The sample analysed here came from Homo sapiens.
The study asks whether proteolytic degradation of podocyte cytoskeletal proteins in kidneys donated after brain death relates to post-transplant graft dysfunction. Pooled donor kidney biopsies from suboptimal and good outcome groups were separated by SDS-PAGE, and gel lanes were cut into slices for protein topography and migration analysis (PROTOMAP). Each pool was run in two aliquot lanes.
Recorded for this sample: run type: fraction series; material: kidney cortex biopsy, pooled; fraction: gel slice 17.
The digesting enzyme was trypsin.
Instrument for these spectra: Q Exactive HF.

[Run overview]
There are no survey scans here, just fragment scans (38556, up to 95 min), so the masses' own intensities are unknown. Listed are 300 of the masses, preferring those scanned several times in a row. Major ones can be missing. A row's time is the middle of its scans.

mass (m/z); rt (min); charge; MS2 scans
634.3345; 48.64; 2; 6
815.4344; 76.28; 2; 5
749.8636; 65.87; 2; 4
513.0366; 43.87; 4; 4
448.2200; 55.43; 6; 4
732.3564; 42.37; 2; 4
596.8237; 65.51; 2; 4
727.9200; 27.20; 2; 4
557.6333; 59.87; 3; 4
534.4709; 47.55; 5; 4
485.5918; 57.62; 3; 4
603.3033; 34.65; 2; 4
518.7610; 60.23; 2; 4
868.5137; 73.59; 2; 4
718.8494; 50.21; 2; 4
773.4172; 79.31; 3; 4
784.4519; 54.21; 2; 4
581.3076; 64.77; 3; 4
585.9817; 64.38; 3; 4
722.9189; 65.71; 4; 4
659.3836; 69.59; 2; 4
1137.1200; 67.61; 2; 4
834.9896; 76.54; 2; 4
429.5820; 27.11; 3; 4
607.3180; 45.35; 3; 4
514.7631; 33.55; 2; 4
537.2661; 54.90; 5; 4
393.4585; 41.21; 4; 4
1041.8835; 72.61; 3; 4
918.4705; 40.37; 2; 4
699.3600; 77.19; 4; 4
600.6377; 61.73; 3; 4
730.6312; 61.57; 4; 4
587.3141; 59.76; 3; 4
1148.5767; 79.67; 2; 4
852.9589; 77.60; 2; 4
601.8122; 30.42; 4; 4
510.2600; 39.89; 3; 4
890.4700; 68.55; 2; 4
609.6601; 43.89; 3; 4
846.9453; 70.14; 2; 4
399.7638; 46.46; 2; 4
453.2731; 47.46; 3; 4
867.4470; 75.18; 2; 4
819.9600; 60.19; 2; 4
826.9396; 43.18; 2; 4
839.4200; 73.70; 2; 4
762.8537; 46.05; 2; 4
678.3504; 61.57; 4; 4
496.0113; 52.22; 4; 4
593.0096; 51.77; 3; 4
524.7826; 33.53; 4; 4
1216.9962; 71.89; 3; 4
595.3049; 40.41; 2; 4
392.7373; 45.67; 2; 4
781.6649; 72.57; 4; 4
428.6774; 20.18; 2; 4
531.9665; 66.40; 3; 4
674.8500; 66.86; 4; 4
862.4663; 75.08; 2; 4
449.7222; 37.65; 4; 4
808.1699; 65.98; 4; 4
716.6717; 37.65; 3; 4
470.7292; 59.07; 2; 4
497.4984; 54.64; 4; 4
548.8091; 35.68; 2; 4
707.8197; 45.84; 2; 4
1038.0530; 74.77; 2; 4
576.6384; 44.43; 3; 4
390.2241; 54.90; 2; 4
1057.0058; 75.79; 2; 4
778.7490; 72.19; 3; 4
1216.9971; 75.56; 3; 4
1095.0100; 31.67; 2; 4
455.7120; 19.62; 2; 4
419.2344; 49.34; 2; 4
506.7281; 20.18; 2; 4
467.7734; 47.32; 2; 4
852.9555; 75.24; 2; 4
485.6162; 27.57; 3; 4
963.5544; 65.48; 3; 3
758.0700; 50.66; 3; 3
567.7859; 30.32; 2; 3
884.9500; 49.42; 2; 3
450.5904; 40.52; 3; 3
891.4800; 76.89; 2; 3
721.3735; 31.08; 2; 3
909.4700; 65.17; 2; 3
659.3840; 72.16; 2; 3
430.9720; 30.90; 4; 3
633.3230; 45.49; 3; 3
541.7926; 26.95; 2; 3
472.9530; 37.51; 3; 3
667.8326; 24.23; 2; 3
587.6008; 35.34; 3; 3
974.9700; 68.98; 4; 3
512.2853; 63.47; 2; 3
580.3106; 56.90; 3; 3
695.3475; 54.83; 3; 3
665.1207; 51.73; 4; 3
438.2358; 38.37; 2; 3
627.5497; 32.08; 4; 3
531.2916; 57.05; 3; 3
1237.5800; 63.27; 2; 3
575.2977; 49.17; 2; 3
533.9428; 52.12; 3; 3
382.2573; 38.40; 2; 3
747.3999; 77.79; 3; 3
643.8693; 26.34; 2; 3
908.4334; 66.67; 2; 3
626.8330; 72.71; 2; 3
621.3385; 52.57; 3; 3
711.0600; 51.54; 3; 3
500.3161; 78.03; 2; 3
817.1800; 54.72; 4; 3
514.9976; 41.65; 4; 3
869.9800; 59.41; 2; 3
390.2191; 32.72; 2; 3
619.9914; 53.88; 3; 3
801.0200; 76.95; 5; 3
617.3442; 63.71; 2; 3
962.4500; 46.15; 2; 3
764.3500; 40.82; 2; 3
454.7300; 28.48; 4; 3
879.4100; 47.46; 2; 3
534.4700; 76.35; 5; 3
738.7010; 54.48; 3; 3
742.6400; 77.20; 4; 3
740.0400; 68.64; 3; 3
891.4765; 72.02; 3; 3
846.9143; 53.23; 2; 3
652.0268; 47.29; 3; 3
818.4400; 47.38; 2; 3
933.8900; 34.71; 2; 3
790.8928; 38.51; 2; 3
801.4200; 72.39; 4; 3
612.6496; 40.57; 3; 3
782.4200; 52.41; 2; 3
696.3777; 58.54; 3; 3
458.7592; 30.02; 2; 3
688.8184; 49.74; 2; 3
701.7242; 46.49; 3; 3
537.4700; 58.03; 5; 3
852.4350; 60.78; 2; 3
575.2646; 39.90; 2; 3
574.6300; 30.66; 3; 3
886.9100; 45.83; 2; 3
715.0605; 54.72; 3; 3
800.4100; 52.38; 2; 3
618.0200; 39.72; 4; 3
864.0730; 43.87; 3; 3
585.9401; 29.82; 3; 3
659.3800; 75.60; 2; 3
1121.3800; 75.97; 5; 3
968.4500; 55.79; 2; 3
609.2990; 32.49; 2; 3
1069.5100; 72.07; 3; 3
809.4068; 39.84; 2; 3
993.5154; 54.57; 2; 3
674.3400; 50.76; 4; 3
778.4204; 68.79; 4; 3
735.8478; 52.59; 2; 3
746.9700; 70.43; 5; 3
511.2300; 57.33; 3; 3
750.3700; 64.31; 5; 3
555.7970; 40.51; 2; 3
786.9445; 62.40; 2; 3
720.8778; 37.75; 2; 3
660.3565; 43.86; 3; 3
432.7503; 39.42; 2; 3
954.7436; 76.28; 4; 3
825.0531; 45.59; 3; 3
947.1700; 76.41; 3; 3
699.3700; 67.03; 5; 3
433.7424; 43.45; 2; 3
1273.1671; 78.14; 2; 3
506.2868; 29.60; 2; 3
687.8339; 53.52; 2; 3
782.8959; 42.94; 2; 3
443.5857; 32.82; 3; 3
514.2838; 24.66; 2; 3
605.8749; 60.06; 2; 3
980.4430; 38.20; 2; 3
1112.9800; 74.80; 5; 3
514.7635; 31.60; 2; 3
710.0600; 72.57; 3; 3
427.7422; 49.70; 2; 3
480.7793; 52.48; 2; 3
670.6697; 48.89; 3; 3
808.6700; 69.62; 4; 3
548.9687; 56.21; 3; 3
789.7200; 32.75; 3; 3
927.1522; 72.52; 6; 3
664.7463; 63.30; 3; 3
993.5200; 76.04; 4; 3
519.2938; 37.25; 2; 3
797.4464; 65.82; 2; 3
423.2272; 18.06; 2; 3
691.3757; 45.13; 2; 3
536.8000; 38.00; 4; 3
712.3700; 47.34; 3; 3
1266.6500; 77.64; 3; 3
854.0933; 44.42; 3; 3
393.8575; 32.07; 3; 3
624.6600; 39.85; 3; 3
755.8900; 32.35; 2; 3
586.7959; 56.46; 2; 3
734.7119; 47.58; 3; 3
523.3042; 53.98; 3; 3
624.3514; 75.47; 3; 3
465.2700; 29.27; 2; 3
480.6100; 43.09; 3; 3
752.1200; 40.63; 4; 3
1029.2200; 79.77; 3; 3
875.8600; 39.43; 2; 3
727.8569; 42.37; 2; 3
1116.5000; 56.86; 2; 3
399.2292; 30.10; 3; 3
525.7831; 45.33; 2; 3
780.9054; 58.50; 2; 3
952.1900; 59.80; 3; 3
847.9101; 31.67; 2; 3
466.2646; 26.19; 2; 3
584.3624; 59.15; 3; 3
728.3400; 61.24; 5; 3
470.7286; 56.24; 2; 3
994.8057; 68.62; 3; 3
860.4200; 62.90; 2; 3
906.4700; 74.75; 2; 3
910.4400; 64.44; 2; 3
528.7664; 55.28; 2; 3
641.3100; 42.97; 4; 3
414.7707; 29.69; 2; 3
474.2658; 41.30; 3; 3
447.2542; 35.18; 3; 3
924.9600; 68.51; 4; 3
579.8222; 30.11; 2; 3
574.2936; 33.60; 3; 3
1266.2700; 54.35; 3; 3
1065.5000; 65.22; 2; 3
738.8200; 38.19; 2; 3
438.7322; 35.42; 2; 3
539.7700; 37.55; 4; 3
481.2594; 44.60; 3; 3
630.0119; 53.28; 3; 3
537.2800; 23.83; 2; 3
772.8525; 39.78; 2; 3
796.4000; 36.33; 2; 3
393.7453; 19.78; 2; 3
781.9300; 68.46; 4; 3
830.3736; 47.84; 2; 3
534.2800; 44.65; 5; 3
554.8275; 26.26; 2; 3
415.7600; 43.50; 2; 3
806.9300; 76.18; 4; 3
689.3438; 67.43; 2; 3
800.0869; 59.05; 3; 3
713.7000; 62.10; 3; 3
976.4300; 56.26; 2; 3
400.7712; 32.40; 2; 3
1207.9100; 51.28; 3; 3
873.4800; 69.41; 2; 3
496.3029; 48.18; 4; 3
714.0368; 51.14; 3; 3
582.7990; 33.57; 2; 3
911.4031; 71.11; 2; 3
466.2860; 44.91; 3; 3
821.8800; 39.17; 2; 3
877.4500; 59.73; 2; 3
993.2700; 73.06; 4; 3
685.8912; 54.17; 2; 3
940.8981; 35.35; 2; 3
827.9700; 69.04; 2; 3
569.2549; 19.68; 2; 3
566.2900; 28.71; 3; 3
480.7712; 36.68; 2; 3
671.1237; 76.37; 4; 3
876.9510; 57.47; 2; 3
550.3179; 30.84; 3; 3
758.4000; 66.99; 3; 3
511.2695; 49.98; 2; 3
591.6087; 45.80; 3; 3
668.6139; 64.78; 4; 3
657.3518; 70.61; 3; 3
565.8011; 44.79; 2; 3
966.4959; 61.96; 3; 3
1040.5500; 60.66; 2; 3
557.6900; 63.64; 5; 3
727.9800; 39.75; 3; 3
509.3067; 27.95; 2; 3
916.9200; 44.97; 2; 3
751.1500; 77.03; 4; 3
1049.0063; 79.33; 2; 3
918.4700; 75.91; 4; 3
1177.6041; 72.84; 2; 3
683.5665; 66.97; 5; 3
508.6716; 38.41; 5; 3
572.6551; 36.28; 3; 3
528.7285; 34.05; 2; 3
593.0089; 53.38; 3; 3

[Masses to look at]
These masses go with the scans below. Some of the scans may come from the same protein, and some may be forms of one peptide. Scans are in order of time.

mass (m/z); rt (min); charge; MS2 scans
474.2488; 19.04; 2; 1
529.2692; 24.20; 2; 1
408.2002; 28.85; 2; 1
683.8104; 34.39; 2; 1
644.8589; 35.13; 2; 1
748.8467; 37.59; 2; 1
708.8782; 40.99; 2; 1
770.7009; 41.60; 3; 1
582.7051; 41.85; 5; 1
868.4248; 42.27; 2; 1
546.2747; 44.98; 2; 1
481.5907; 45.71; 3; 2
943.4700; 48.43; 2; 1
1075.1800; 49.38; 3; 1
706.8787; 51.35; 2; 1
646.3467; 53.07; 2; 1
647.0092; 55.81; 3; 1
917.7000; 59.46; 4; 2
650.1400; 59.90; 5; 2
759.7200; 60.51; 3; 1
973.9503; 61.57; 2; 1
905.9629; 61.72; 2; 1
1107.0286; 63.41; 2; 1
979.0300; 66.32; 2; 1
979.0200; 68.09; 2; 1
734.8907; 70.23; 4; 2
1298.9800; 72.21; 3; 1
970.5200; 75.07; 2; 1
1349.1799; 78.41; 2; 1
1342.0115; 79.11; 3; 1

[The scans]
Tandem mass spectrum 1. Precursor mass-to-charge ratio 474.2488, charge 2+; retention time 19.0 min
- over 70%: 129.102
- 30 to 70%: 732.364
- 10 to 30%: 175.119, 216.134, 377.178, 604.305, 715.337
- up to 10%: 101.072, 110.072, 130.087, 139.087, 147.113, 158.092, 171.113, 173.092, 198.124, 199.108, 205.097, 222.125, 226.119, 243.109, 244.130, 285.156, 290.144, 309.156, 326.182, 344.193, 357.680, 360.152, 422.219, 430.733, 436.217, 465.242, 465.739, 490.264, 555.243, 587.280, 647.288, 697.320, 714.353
Ranked matches: {"SKQNLSDR": 0.99}
Peak annotations: 175.119 y(1), 290.144 y(2), 377.178 y(3), 490.264 y(4), 604.305 y(5), 732.364 y(6), 430.733 y(7)^2+, 216.134 b(2), 344.193 b(3), 158.092 y(1)-NH3, 360.152 y(3)-NH3, 587.280 y(5)-NH3, 714.353 y(6)-H2O, 715.337 y(6)-NH3, 357.680 y(6)-H2O^2+, 422.219 y(7)-NH3^2+, 198.124 b(2)-H2O, 199.108 b(2)-NH3, 326.182 b(3)-H2O, 465.242 prec-H2O^2+, 465.739 prec-NH3^2+, 243.109 int QN, 101.072 imm. Q

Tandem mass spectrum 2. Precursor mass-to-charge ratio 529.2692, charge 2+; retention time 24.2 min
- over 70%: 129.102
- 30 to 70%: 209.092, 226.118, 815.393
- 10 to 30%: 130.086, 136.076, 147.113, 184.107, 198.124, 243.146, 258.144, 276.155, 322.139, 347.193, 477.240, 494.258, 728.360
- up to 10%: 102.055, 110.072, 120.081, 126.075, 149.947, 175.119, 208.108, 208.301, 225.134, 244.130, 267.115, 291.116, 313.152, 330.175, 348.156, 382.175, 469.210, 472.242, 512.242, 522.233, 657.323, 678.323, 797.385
Ranked matches: {"NKSAYFAEK": 0.99}
Peak annotations: 147.113 y(1), 276.155 y(2), 347.193 y(3), 494.258 y(4), 657.323 y(5), 728.360 y(6), 815.393 y(7), 472.242 y(8)^2+, 243.146 b(2), 330.175 b(3), 129.102 y(1)-H2O, 130.086 y(1)-NH3, 258.144 y(2)-H2O, 797.385 y(7)-H2O, 225.134 b(2)-H2O, 226.118 b(2)-NH3, 313.152 b(3)-NH3, 322.139 int SAY, 348.156 int FAE, 382.175 int AYF, 469.210 int SAYF, 102.055 imm. E, 120.081 imm. F, 136.076 imm. Y

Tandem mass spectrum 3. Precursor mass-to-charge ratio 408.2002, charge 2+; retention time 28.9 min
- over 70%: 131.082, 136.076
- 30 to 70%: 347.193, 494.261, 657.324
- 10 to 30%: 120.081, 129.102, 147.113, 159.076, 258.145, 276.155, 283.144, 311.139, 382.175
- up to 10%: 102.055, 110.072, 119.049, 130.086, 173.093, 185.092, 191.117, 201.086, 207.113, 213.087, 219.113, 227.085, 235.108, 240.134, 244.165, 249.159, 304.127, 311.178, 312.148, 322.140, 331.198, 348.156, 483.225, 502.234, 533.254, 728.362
Relative to scan 2, the neutral mass is about 242.14 Da lighter. Recurring here: that scan's y(1), y(2), y(3), y(4), y(5) and y(6).
Ranked matches: {"SAYFAEK": 0.99}
Peak annotations: 147.113 y(1), 276.155 y(2), 347.193 y(3), 494.261 y(4), 657.324 y(5), 728.362 y(6), 159.076 b(2), 322.140 b(3), 129.102 y(1)-H2O, 130.086 y(1)-NH3, 258.145 y(2)-H2O, 304.127 b(3)-H2O, 131.082 a(2), 173.093 int AE-CO, 191.117 int FA-CO, 201.086 int AE, 207.113 int AY-CO, 219.113 int FA, 235.108 int AY, 283.144 int YF-CO, 311.139 int YF, 348.156 int FAE, 382.175 int AYF, 102.055 imm. E, 120.081 imm. F, 136.076 imm. Y

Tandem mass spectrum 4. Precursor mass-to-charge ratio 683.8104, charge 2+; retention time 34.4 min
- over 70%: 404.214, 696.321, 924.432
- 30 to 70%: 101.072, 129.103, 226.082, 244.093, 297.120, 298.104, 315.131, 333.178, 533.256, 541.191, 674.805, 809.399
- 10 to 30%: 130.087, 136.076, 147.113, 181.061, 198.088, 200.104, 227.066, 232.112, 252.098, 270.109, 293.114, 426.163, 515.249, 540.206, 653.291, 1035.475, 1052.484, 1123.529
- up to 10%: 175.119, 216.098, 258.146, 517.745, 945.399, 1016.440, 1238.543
Ranked matches: {"QDAQDLYEAGEK": 0.99}
Peak annotations: 147.113 y(1), 333.178 y(3), 404.214 y(4), 533.256 y(5), 696.321 y(6), 809.399 y(7), 924.432 y(8), 1052.484 y(9), 1123.529 y(10), 1238.543 y(11), 244.093 b(2), 315.131 b(3), 129.103 y(1)-H2O, 130.087 y(1)-NH3, 258.146 y(2)-H2O, 515.249 y(5)-H2O, 517.745 y(9)-H2O^2+, 226.082 b(2)-H2O, 227.066 b(2)-NH3, 297.120 b(3)-H2O, 298.104 b(3)-NH3, 426.163 b(4)-NH3, 540.206 b(5)-H2O, 541.191 b(5)-NH3, 653.291 b(6)-H2O, 945.399 b(8)-H2O, 1016.440 b(9)-H2O, 101.072 a(1), 216.098 a(2), 674.805 prec-H2O^2+, 200.104 int AQ, 293.114 int YE, 136.076 imm. Y

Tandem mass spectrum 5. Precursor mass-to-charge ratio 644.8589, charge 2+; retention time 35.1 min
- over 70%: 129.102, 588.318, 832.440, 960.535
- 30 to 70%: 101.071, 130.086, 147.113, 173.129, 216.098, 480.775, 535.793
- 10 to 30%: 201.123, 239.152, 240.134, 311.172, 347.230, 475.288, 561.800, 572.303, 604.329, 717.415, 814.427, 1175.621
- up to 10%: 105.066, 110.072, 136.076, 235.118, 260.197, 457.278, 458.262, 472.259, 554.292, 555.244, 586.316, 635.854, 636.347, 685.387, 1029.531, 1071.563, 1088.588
Ranked matches: {"ISQKDIEQSIK": 0.99}
Peak annotations: 147.113 y(1), 260.197 y(2), 347.230 y(3), 475.288 y(4), 604.329 y(5), 717.415 y(6), 832.440 y(7), 960.535 y(8), 480.775 y(8)^2+, 1088.588 y(9), 1175.621 y(10), 588.318 y(10)^2+, 201.123 b(2), 457.278 b(4), 572.303 b(5), 685.387 b(6), 814.427 b(7), 1029.531 b(9), 129.102 y(1)-H2O, 130.086 y(1)-NH3, 458.262 y(4)-NH3, 586.316 y(5)-H2O, 472.259 y(8)-NH3^2+, 1071.563 y(9)-NH3, 535.793 y(9)-H2O^2+, 311.172 b(3)-H2O, 554.292 b(5)-H2O, 173.129 a(2), 635.854 prec-H2O^2+, 636.347 prec-NH3^2+, 216.098 int SQ, 101.071 imm. Q

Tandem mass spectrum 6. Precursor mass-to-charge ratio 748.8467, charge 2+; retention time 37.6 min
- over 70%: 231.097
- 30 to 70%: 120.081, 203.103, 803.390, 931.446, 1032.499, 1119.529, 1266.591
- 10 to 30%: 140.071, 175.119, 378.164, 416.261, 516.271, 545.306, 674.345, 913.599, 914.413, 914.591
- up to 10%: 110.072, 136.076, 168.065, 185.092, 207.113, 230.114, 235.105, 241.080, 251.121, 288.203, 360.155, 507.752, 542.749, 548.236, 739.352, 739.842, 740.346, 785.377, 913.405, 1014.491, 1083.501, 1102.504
Ranked matches: {"TEFSTQEEEQLR": 0.99}
Peak annotations: 175.119 y(1), 288.203 y(2), 416.261 y(3), 545.306 y(4), 674.345 y(5), 803.390 y(6), 931.446 y(7), 1032.499 y(8), 1119.529 y(9), 1266.591 y(10), 231.097 b(2), 378.164 b(3), 785.377 y(6)-H2O, 914.413 y(7)-NH3, 1014.491 y(8)-H2O, 507.752 y(8)-H2O^2+, 1102.504 y(9)-NH3, 360.155 b(3)-H2O, 548.236 b(5)-H2O, 203.103 a(2), 739.842 prec-H2O^2+, 207.113 int FS-CO, 230.114 int TQ, 235.105 int FS, 120.081 imm. F, 740.346 prec-H2O^2+ 13C

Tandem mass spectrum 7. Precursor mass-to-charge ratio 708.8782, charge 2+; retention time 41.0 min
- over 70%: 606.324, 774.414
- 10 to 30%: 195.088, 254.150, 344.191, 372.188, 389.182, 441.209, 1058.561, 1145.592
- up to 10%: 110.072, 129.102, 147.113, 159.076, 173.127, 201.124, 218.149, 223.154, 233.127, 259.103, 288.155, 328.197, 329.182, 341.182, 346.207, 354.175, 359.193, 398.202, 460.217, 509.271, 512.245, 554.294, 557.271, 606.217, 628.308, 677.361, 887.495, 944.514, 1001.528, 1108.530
Ranked matches: {"ASISGGGLPAPYQAK": 0.99}
Peak annotations: 147.113 y(1), 218.149 y(2), 346.207 y(3), 509.271 y(4), 606.324 y(5), 677.361 y(6), 774.414 y(7), 887.495 y(8), 944.514 y(9), 1058.561 y(11), 1145.592 y(12), 159.076 b(2), 359.193 b(4), 129.102 y(1)-H2O, 201.124 y(2)-NH3, 328.197 y(3)-H2O, 329.182 y(3)-NH3, 254.150 b(3)-H2O, 341.182 b(4)-H2O, 398.202 b(5)-H2O, 512.245 b(7)-H2O, 259.103 int SGGG, 288.155 int SIS, 389.182 int PYQ, 460.217 int APYQ, 557.271 int PAPYQ, 628.308 int PAPYQA

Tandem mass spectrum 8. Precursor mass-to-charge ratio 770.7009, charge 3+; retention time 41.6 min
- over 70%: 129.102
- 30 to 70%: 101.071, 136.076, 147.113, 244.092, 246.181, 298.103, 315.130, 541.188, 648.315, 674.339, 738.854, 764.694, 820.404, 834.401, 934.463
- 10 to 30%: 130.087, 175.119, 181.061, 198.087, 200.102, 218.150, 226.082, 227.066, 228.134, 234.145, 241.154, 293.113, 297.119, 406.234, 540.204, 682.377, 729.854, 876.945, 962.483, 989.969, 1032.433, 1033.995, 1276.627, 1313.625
Compared with scan 4, this peptide measures about 943.47 Da heavier. Shared peaks include that scan's b(2), b(3) and y(1).
Ranked matches: {"QDAQDLYEAGEKKWGTDEVK": 0.99}
Peak annotations: 147.113 y(1), 246.181 y(2), 648.315 y(6), 834.401 y(7), 962.483 y(8), 674.339 y(12)^2+, 820.404 y(14)^2+, 876.945 y(15)^2+, 934.463 y(16)^2+, 1033.995 y(18)^2+, 244.092 b(2), 315.130 b(3), 738.854 b(13)^2+, 129.102 y(1)-H2O, 130.087 y(1)-NH3, 989.969 y(17)-NH3^2+, 226.082 b(2)-H2O, 227.066 b(2)-NH3, 297.119 b(3)-H2O, 298.103 b(3)-NH3, 540.204 b(5)-H2O, 541.188 b(5)-NH3, 729.854 b(13)-H2O^2+, 101.071 a(1), 764.694 prec-H2O^3+, 200.102 int AQ, 293.113 int YE, 136.076 imm. Y

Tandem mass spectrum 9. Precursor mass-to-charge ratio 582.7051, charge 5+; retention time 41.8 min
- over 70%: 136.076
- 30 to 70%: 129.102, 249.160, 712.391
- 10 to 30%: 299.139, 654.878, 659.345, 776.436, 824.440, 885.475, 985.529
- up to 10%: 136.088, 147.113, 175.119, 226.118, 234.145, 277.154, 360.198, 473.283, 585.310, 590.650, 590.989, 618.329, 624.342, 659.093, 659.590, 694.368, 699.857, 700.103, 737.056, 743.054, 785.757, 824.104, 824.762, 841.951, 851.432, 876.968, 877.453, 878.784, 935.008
Ranked matches: {"LYYDKEQTVSMKDNVRPLQQLGQR": 0.99}
Peak annotations: 175.119 y(1), 360.198 y(3), 473.283 y(4), 654.878 y(11)^2+, 712.391 y(12)^2+, 776.436 y(13)^2+, 841.951 y(14)^2+, 885.475 y(15)^2+, 590.650 y(15)^3+, 935.008 y(16)^2+, 985.529 y(17)^2+, 743.054 y(19)^3+, 785.757 y(20)^3+, 824.104 y(21)^3+, 277.154 b(2), 876.968 y(15)-NH3^2+, 249.160 a(2), 136.076 imm. Y, 590.989 y(15)^3+ 13C, 824.440 y(21)^3+ 13C

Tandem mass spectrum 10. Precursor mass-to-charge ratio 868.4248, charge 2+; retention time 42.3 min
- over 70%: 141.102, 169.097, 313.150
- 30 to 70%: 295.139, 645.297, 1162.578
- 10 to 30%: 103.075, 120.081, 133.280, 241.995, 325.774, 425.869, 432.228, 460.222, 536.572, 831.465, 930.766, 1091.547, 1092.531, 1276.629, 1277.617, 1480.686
Ranked matches: {"(+26)-AASGFNAMEDAQTLRK": 0.40, "another sequence or form": 0.60}
Peak annotations: 831.465 y(7), 1091.547 y(9), 1162.578 y(10), 1276.629 y(11), 169.097 b(2), 313.150 b(4), 460.222 b(5), 645.297 b(7), 295.139 b(4)-H2O, 141.102 a(2), 120.081 imm. F

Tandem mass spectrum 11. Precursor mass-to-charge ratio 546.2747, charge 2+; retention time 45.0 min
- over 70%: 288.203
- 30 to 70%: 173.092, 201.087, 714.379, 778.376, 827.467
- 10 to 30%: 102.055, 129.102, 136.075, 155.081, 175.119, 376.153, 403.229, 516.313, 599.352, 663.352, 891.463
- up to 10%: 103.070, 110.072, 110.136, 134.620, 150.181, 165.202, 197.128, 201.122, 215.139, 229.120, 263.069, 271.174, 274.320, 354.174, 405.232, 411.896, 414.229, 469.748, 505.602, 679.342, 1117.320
Ranked matches: {"AEIDM(ox)LDIR": 0.99}
Peak annotations: 175.119 y(1), 288.203 y(2), 403.229 y(3), 516.313 y(4), 663.352 y(5), 778.376 y(6), 891.463 y(7), 201.087 b(2), 271.174 y(2)-NH3, 599.352 y(5)-CH4SO, 714.379 y(6)-CH4SO, 827.467 y(7)-CH4SO, 173.092 a(2), 201.122 int ID-CO, 229.120 int ID, 263.069 int DM(ox), 376.153 int IDM(ox), 102.055 imm. E

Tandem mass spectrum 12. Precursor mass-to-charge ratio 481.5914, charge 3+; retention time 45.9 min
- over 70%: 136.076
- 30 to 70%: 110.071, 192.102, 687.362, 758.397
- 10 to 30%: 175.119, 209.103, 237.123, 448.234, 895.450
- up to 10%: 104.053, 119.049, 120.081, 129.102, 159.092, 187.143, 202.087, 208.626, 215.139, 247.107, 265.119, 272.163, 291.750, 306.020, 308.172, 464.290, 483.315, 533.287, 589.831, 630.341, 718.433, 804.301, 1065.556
Ranked matches: {"YTLGLHAGPMNLR": 0.99}
Peak annotations: 175.119 y(1), 533.287 y(4), 630.341 y(5), 687.362 y(6), 758.397 y(7), 895.450 y(8), 448.234 y(8)^2+, 1065.556 y(10), 589.831 y(11)^2+, 265.119 b(2), 247.107 b(2)-H2O, 237.123 a(2), 187.143 int TL-CO, 209.103 int HA, 215.139 int TL, 272.163 int TLG, 308.172 int GLH, 104.053 imm. M, 110.071 imm. H, 136.076 imm. Y

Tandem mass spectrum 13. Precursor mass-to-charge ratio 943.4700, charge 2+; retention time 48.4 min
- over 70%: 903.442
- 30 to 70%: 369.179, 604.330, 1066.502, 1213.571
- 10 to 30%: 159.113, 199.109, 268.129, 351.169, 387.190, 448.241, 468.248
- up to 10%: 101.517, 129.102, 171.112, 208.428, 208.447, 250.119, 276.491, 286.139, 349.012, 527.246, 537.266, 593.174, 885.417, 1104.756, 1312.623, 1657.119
Ranked matches: unknown

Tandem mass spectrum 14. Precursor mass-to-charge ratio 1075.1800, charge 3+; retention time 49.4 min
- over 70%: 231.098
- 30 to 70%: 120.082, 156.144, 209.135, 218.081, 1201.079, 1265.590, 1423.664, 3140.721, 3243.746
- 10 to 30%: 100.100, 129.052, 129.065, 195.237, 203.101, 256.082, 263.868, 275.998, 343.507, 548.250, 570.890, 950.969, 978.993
Ranked matches: {"TEFSTQEEEQ(deam)LRAQGSTDYFLSSGDKIR": 0.45, "TEFSTQEEEQLRAQ(deam)GSTDYFLSSGDKIR": 0.05, "another sequence or form": 0.50}
Localization is not certain.
Peak annotations (best match): 950.969 y(17)^2+, 1201.079 y(21)^2+, 1265.590 y(22)^2+, 1423.664 y(25)^2+, 231.098 b(2), 203.101 a(2), 120.082 imm. F

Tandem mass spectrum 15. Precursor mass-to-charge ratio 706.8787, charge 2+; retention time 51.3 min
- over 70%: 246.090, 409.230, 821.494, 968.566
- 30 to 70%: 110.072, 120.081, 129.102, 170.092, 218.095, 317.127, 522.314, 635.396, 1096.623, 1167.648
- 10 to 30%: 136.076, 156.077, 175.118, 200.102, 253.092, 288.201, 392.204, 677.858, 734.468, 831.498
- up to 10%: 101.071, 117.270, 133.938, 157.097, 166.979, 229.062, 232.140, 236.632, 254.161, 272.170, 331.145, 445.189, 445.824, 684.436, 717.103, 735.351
Ranked matches: {"NMAQFSVLLPRH": 0.99}
Peak annotations: 156.077 y(1), 409.230 y(3), 522.314 y(4), 635.396 y(5), 734.468 y(6), 821.494 y(7), 968.566 y(8), 1096.623 y(9), 1167.648 y(10), 246.090 b(2), 317.127 b(3), 445.189 b(4), 392.204 y(3)-NH3, 229.062 b(2)-NH3, 218.095 a(2), 200.102 int AQ, 254.161 int PR, 331.145 int MAQ, 101.071 imm. Q, 110.072 imm. H, 120.081 imm. F

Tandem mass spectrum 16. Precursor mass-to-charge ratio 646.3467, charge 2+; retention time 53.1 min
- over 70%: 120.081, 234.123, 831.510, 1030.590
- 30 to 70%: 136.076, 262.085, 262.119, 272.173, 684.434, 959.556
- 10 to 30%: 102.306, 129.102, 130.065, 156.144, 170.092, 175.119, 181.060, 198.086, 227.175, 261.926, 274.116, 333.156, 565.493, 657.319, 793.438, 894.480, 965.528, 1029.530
Ranked matches: {"NM(ox)AQFSVLLPR": 0.99}
Peak annotations: 175.119 y(1), 272.173 y(2), 684.434 y(6), 831.510 y(7), 959.556 y(8), 1030.590 y(9), 262.085 b(2), 198.086 b(2)-CH4SO, 227.175 int LL, 120.081 imm. F

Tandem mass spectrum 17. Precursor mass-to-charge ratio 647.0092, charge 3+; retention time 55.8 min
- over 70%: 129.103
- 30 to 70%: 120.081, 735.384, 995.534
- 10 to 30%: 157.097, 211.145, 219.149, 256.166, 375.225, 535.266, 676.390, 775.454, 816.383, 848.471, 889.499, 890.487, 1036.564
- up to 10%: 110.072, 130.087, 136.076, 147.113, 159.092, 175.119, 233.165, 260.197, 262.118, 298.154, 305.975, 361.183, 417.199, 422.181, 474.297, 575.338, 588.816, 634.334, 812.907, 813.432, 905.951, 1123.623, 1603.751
Ranked matches: {"KWGTDEVKFLTVLC(cam)SR": 0.99}
Peak annotations: 175.119 y(1), 422.181 y(3), 535.266 y(4), 634.334 y(5), 735.384 y(6), 848.471 y(7), 995.534 y(8), 1123.623 y(9), 812.907 y(14)^2+, 905.951 y(15)^2+, 816.383 b(7), 298.154 b(2)-NH3, 120.081 imm. F, 159.092 imm. W
Apparently also in the isolation window: GVVFNVTTVDLK/2 at m/z 646.37, with 147.113 y(1), 157.097 b(2), 256.166 b(3), 260.197 y(2), 375.225 y(3), 575.338 y(5), 676.390 y(6), 775.454 y(7), 889.499 y(8), 1036.564 y(9)

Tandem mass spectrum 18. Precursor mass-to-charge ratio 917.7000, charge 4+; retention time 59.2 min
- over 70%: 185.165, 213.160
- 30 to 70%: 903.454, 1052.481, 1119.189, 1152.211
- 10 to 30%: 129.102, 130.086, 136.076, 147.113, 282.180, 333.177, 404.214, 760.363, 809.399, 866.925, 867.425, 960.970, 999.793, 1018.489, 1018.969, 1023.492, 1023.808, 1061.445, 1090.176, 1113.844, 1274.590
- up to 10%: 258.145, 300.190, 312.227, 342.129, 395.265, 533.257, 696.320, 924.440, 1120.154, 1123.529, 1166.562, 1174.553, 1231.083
Ranked matches: {"VLVSLSAGGRDEGN(deam)YLDDALVRQDAQDLYEAGEK": 0.40, "VLVSLSAGGRDEGNYLDDALVRQDAQDLYEAGEK selected as M+1": 0.30, "VLVSLSAGGR(cit)DEGNYLDDALVRQDAQDLYEAGEK": 0.10, "another sequence or form": 0.20}
Peak annotations (best match): 147.113 y(1), 333.177 y(3), 404.214 y(4), 533.257 y(5), 696.320 y(6), 809.399 y(7), 924.440 y(8), 1052.481 y(9), 1123.529 y(10), 903.454 y(16)^2+, 960.970 y(17)^2+, 1018.489 y(18)^2+, 1023.808 y(28)^3+, 213.160 b(2), 312.227 b(3), 1174.553 b(33)^3+, 129.102 y(1)-H2O, 130.086 y(1)-NH3, 258.145 y(2)-H2O, 185.165 a(2), 282.180 int LVS-H2O, 300.190 int LVS, 136.076 imm. Y

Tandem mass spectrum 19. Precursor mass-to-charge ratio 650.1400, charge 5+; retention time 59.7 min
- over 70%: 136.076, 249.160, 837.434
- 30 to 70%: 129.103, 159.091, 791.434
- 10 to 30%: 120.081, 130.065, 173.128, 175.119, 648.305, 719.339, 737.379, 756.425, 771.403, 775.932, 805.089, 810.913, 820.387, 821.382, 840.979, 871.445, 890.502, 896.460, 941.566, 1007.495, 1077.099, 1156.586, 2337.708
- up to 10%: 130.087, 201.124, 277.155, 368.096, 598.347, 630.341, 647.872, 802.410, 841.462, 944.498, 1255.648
Ranked matches: {"YLGSLTTPTC(cam)DEKVVWTVFREPIQLHR selected as M+1": 0.90}
Peak annotations: 175.119 y(1), 598.347 y(9)^2+, 647.872 y(10)^2+, 791.434 y(12)^2+, 840.979 y(13)^2+, 890.502 y(14)^2+, 1156.586 y(18)^2+, 771.403 y(18)^3+, 805.089 y(19)^3+, 1255.648 y(20)^2+, 837.434 y(20)^3+, 277.155 b(2), 249.160 a(2), 173.128 int SL-CO, 201.124 int SL, 120.081 imm. F, 136.076 imm. Y, 159.091 imm. W

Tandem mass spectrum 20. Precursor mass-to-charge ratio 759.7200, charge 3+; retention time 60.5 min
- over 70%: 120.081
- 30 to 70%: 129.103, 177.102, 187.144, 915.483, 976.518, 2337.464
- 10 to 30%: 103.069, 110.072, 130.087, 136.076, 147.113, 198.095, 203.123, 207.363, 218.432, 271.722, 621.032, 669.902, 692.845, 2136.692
Ranked matches: unknown

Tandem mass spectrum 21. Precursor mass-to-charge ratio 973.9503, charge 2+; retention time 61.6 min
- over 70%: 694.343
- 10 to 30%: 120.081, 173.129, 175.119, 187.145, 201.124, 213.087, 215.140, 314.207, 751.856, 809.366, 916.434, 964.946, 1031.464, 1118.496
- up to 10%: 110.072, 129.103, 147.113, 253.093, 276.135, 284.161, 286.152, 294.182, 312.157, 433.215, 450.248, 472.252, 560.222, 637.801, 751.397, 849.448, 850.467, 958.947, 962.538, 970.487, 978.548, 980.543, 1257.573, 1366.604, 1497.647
Ranked matches: {"SLEDDIRSDTSFMFQR": 0.99}
Peak annotations: 175.119 y(1), 450.248 y(3), 1118.496 y(9), 637.801 y(10)^2+, 694.343 y(11)^2+, 751.856 y(12)^2+, 809.366 y(13)^2+, 201.124 b(2), 560.222 b(5), 916.434 b(8), 1031.464 b(9), 1366.604 b(12), 1497.647 b(13), 286.152 y(2)-NH3, 433.215 y(3)-NH3, 1257.573 y(10)-NH3, 312.157 b(3)-H2O, 173.129 a(2), 964.946 prec-H2O^2+, 276.135 int FQ, 472.252 int DIRS, 120.081 imm. F
Apparently also in the isolation window: TIVLHDTSLPDVSATDFEKVDLTQFK/3 at m/z 973.84, with 147.113 y(1), 215.140 b(2), 294.182 y(2), 314.207 b(3), 751.397 y(6), 850.467 y(7), 980.543 b(9)

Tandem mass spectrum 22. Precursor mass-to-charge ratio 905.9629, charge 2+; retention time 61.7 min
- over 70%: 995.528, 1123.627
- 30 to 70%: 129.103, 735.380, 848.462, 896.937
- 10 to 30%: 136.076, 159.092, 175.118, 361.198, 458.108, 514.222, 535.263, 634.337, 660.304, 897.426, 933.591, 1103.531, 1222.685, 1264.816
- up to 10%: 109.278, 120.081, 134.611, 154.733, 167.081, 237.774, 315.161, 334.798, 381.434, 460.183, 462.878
Against scan 17, the neutral mass is about 128.09 Da lighter. Shared peaks include that scan's y(1), y(4), y(5), y(6), y(7), y(8) and y(9).
Ranked matches: {"WGTDEVKFLTVLC(cam)SR": 0.99}
Peak annotations: 175.118 y(1), 535.263 y(4), 634.337 y(5), 735.380 y(6), 848.462 y(7), 995.528 y(8), 1123.627 y(9), 1222.685 y(10), 460.183 b(4), 120.081 imm. F, 159.092 imm. W

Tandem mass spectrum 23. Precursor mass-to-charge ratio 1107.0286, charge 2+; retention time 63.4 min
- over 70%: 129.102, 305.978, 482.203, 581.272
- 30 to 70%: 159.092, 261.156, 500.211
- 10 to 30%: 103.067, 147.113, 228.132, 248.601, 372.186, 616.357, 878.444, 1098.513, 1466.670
Ranked matches: {"(pyro)-QTWTVQNNGHSVMMLLENK": 0.90}
Peak annotations: 147.113 y(1), 261.156 y(2), 616.357 y(5), 878.444 y(7), 500.211 b(4), 1466.670 b(13), 129.102 y(1)-H2O, 372.186 y(3)-H2O, 482.203 b(4)-H2O, 581.272 b(5)-H2O, 1098.513 prec-NH3^2+, 228.132 int VQ, 159.092 imm. W

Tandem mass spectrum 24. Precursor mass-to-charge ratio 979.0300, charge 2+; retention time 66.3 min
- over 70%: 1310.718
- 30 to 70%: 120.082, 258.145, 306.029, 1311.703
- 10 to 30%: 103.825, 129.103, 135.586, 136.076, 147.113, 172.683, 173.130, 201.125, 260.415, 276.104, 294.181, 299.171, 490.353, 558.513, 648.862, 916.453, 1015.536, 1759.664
Ranked matches: {"SLGLQM(ox)PVVVQSMYIFK selected as M+1": 0.90}
Peak annotations: 147.113 y(1), 294.181 y(2), 916.453 y(7), 1015.536 y(8), 1310.718 y(11), 201.125 b(2), 258.145 b(3), 129.103 y(1)-H2O, 173.130 a(2), 276.104 int QM(ox), 299.171 int GLQ, 120.082 imm. F, 136.076 imm. Y

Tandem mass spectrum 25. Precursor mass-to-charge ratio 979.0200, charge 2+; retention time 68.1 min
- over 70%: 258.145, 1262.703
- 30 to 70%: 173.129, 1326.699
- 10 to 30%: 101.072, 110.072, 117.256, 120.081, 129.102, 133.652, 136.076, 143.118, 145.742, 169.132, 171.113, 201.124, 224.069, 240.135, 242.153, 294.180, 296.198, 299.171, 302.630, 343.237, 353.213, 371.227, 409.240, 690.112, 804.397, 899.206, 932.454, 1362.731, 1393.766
Ranked matches: {"SLGLQMPVVVQSM(ox)YIFK selected as M+1": 0.85, "another sequence or form": 0.15}
Peak annotations: 294.180 y(2), 804.397 y(6), 932.454 y(7), 1326.699 y(11), 201.124 b(2), 258.145 b(3), 371.227 b(4), 129.102 y(1)-H2O, 240.135 b(3)-H2O, 353.213 b(4)-H2O, 173.129 a(2), 143.118 int LG-CO, 171.113 int LG, 296.198 int PVV, 299.171 int GLQ, 101.072 imm. Q, 120.081 imm. F, 136.076 imm. Y

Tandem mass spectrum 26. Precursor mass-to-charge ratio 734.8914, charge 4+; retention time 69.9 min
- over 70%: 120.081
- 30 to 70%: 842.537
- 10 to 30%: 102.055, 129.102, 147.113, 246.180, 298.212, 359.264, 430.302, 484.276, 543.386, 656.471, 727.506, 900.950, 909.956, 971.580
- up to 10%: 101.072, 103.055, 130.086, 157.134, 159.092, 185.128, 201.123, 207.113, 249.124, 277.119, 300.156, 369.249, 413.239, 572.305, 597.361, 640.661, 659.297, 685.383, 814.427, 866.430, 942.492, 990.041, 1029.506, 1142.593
Relative to scan 5, this peptide measures about 1647.83 Da heavier. The peaks in common include scan 5's b(2), b(5), b(6), b(7) and y(1).
Ranked matches: {"ISQKDIEQSIKSETSGSFEDALLAIVK": 0.99}
Peak annotations: 147.113 y(1), 246.180 y(2), 359.264 y(3), 430.302 y(4), 543.386 y(5), 656.471 y(6), 727.506 y(7), 842.537 y(8), 971.580 y(9), 201.123 b(2), 572.305 b(5), 685.383 b(6), 814.427 b(7), 942.492 b(8), 1029.506 b(9), 1142.593 b(10), 866.430 b(16)^2+, 909.956 b(17)^2+, 129.102 y(1)-H2O, 130.086 y(1)-NH3, 900.950 b(17)-H2O^2+, 157.134 int AL-CO, 185.128 int AL, 249.124 int FE-CO, 277.119 int FE, 298.212 int ALL, 300.156 int DAL, 369.249 int ALLA, 413.239 int DALL, 101.072 imm. Q, 102.055 imm. E, 120.081 imm. F

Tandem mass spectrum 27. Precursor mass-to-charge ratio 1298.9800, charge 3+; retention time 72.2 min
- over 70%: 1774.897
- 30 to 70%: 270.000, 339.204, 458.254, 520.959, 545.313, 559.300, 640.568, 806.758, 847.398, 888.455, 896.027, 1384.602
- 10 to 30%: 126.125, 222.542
Ranked matches: {"GDVIC(cam)YYGNRGEPDPIVLTPGTYGLSNALLETPWR selected as M+1": 0.40, "GDVIC(cam)YYGNRGEPDPIVLTPGTYGLSN(deam)ALLETPWR": 0.15, "another sequence or form": 0.45}
Deamidation and a 13C precursor both add about 1 Da.
Peak annotations (best match): 458.254 y(3), 559.300 y(4), 1774.897 y(16), 1384.602 b(12)

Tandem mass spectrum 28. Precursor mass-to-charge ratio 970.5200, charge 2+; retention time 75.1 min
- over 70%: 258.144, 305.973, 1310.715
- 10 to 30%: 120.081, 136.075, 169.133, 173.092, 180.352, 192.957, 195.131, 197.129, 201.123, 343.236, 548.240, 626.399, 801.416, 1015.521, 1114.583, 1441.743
Ranked matches: {"SLGLQMPVVVQSMYIFK": 0.90}
Peak annotations: 1015.521 y(8), 1114.583 y(9), 1310.715 y(11), 1441.743 y(12), 201.123 b(2), 258.144 b(3), 169.133 int PV-CO, 197.129 int PV, 120.081 imm. F, 136.075 imm. Y

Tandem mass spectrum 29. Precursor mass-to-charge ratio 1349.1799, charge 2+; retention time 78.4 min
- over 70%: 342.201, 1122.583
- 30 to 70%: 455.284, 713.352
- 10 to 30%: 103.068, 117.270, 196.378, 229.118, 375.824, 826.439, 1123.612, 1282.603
Ranked matches: {"IDILINC(cam)AAGNFLC(cam)PAGALSFNAFK": 0.90}
Peak annotations: 713.352 y(6), 826.439 y(7), 1122.583 y(11), 1282.603 y(12), 229.118 b(2), 342.201 b(3), 455.284 b(4)

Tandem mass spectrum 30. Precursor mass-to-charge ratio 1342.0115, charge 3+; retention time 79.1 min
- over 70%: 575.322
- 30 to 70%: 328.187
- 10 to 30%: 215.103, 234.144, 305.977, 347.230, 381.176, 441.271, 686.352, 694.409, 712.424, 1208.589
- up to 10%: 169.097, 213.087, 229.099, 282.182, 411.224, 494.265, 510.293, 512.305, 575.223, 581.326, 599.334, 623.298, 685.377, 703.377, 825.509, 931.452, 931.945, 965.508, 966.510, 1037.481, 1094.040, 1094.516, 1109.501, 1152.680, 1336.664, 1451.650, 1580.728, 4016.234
Ranked matches: {"DVLIASLLDVLNNEEAQLPDPAIEDQGGEYVQPMLSK": 0.99}
Peak annotations: 234.144 y(2), 347.230 y(3), 575.322 y(5), 703.377 y(6), 965.508 y(8), 1208.589 y(11), 1336.664 y(12), 1580.728 y(14), 931.452 y(17)^2+, 1037.481 y(19)^2+, 1094.040 y(20)^2+, 215.103 b(2), 328.187 b(3), 441.271 b(4), 512.305 b(5), 599.334 b(6), 712.424 b(7), 825.509 b(8), 1152.680 b(11), 685.377 y(6)-H2O, 686.352 y(6)-NH3, 581.326 b(6)-H2O, 694.409 b(7)-H2O, 169.097 int PA, 213.087 int PD, 229.099 int PM, 282.182 int PAI, 381.176 int PDPA, 411.224 int PAIE, 623.298 int PDPAIE, 966.510 y(8) 13C

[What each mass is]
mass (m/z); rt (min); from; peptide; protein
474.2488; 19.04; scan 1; SKQNLSDR; PHYHD1
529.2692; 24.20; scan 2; NKSAYFAEK; ANXA4
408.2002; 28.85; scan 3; SAYFAEK; ANXA4
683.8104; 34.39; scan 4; QDAQDLYEAGEK; ANXA4
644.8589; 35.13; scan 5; ISQKDIEQSIK; ANXA4
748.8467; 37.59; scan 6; TEFSTQEEEQLR; PHYHD1
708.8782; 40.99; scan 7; ASISGGGLPAPYQAK; CA4
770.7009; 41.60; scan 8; QDAQDLYEAGEKKWGTDEVK; ANXA4
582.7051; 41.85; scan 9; LYYDKEQTVSMKDNVRPLQQLGQR; CA4
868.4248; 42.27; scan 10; (+26)-AASGFNAMEDAQTLRK (only a guess); ANXA4, if the peptide is right
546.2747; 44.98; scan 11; AEIDM(ox)LDIR; ANXA4
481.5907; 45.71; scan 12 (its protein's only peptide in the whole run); YTLGLHAGPMNLR; TMEM177 (rests on one peptide)
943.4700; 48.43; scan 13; unknown; -
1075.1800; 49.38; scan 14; TEFSTQEEEQ(deam)LRAQGSTDYFLSSGDKIR (only a guess); PHYHD1, if the peptide is right
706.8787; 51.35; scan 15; NMAQFSVLLPRH; MTAP
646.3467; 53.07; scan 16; NM(ox)AQFSVLLPR; MTAP
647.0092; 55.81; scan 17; KWGTDEVKFLTVLC(cam)SR; ANXA4
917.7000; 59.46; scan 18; VLVSLSAGGRDEGN(deam)YLDDALVRQDAQDLYEAGEK (only a guess); ANXA4, if the peptide is right
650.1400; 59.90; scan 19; YLGSLTTPTC(cam)DEKVVWTVFREPIQLHR selected as M+1; CA4
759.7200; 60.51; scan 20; unknown; -
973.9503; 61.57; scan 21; SLEDDIRSDTSFMFQR; ANXA4
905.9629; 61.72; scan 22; WGTDEVKFLTVLC(cam)SR; ANXA4
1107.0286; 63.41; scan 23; (pyro)-QTWTVQNNGHSVMMLLENK; CA4
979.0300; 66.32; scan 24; SLGLQM(ox)PVVVQSMYIFK selected as M+1; PHYHD1
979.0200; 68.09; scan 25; SLGLQMPVVVQSM(ox)YIFK selected as M+1; PHYHD1
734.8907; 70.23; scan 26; ISQKDIEQSIKSETSGSFEDALLAIVK; ANXA4
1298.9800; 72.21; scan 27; GDVIC(cam)YYGNRGEPDPIVLTPGTYGLSNALLETPWR selected as M+1 (only a guess); TANGO2, if the peptide is right
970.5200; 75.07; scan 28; SLGLQMPVVVQSMYIFK; PHYHD1
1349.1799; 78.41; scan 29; IDILINC(cam)AAGNFLC(cam)PAGALSFNAFK; DECR2
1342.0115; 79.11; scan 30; DVLIASLLDVLNNEEAQLPDPAIEDQGGEYVQPMLSK; TANGO2

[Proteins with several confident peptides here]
- Scans 1, 6, 24, 25 and 28: 3 peptides of Phytanoyl-CoA dioxygenase domain-containing protein 1 (PHYHD1, Q5SRE7). These scans cover residues 51-62, 129-145 and 248-255 of its 291 residues. Scan 14 may belong here too.
- Scans 2, 3, 4, 5, 8, 11, 17, 21, 22 and 26: 10 peptides of Annexin A4 (ANXA4, P09525). These scans cover residues 135-150, 173-200, 215-241, 245-253 and 276-284 of its 319 residues. Scans 10 and 18 may belong here too.
- Scans 7, 9, 19 and 23: 4 peptides of Carbonic anhydrase 4 (CA4, P22748). These scans cover residues 79-112, 220-246 and 256-279 of its 312 residues.
- Scans 15 and 16: 2 peptides of S-methyl-5'-thioadenosine phosphorylase (MTAP, Q13126). These scans cover residues 272-283 of its 283 residues.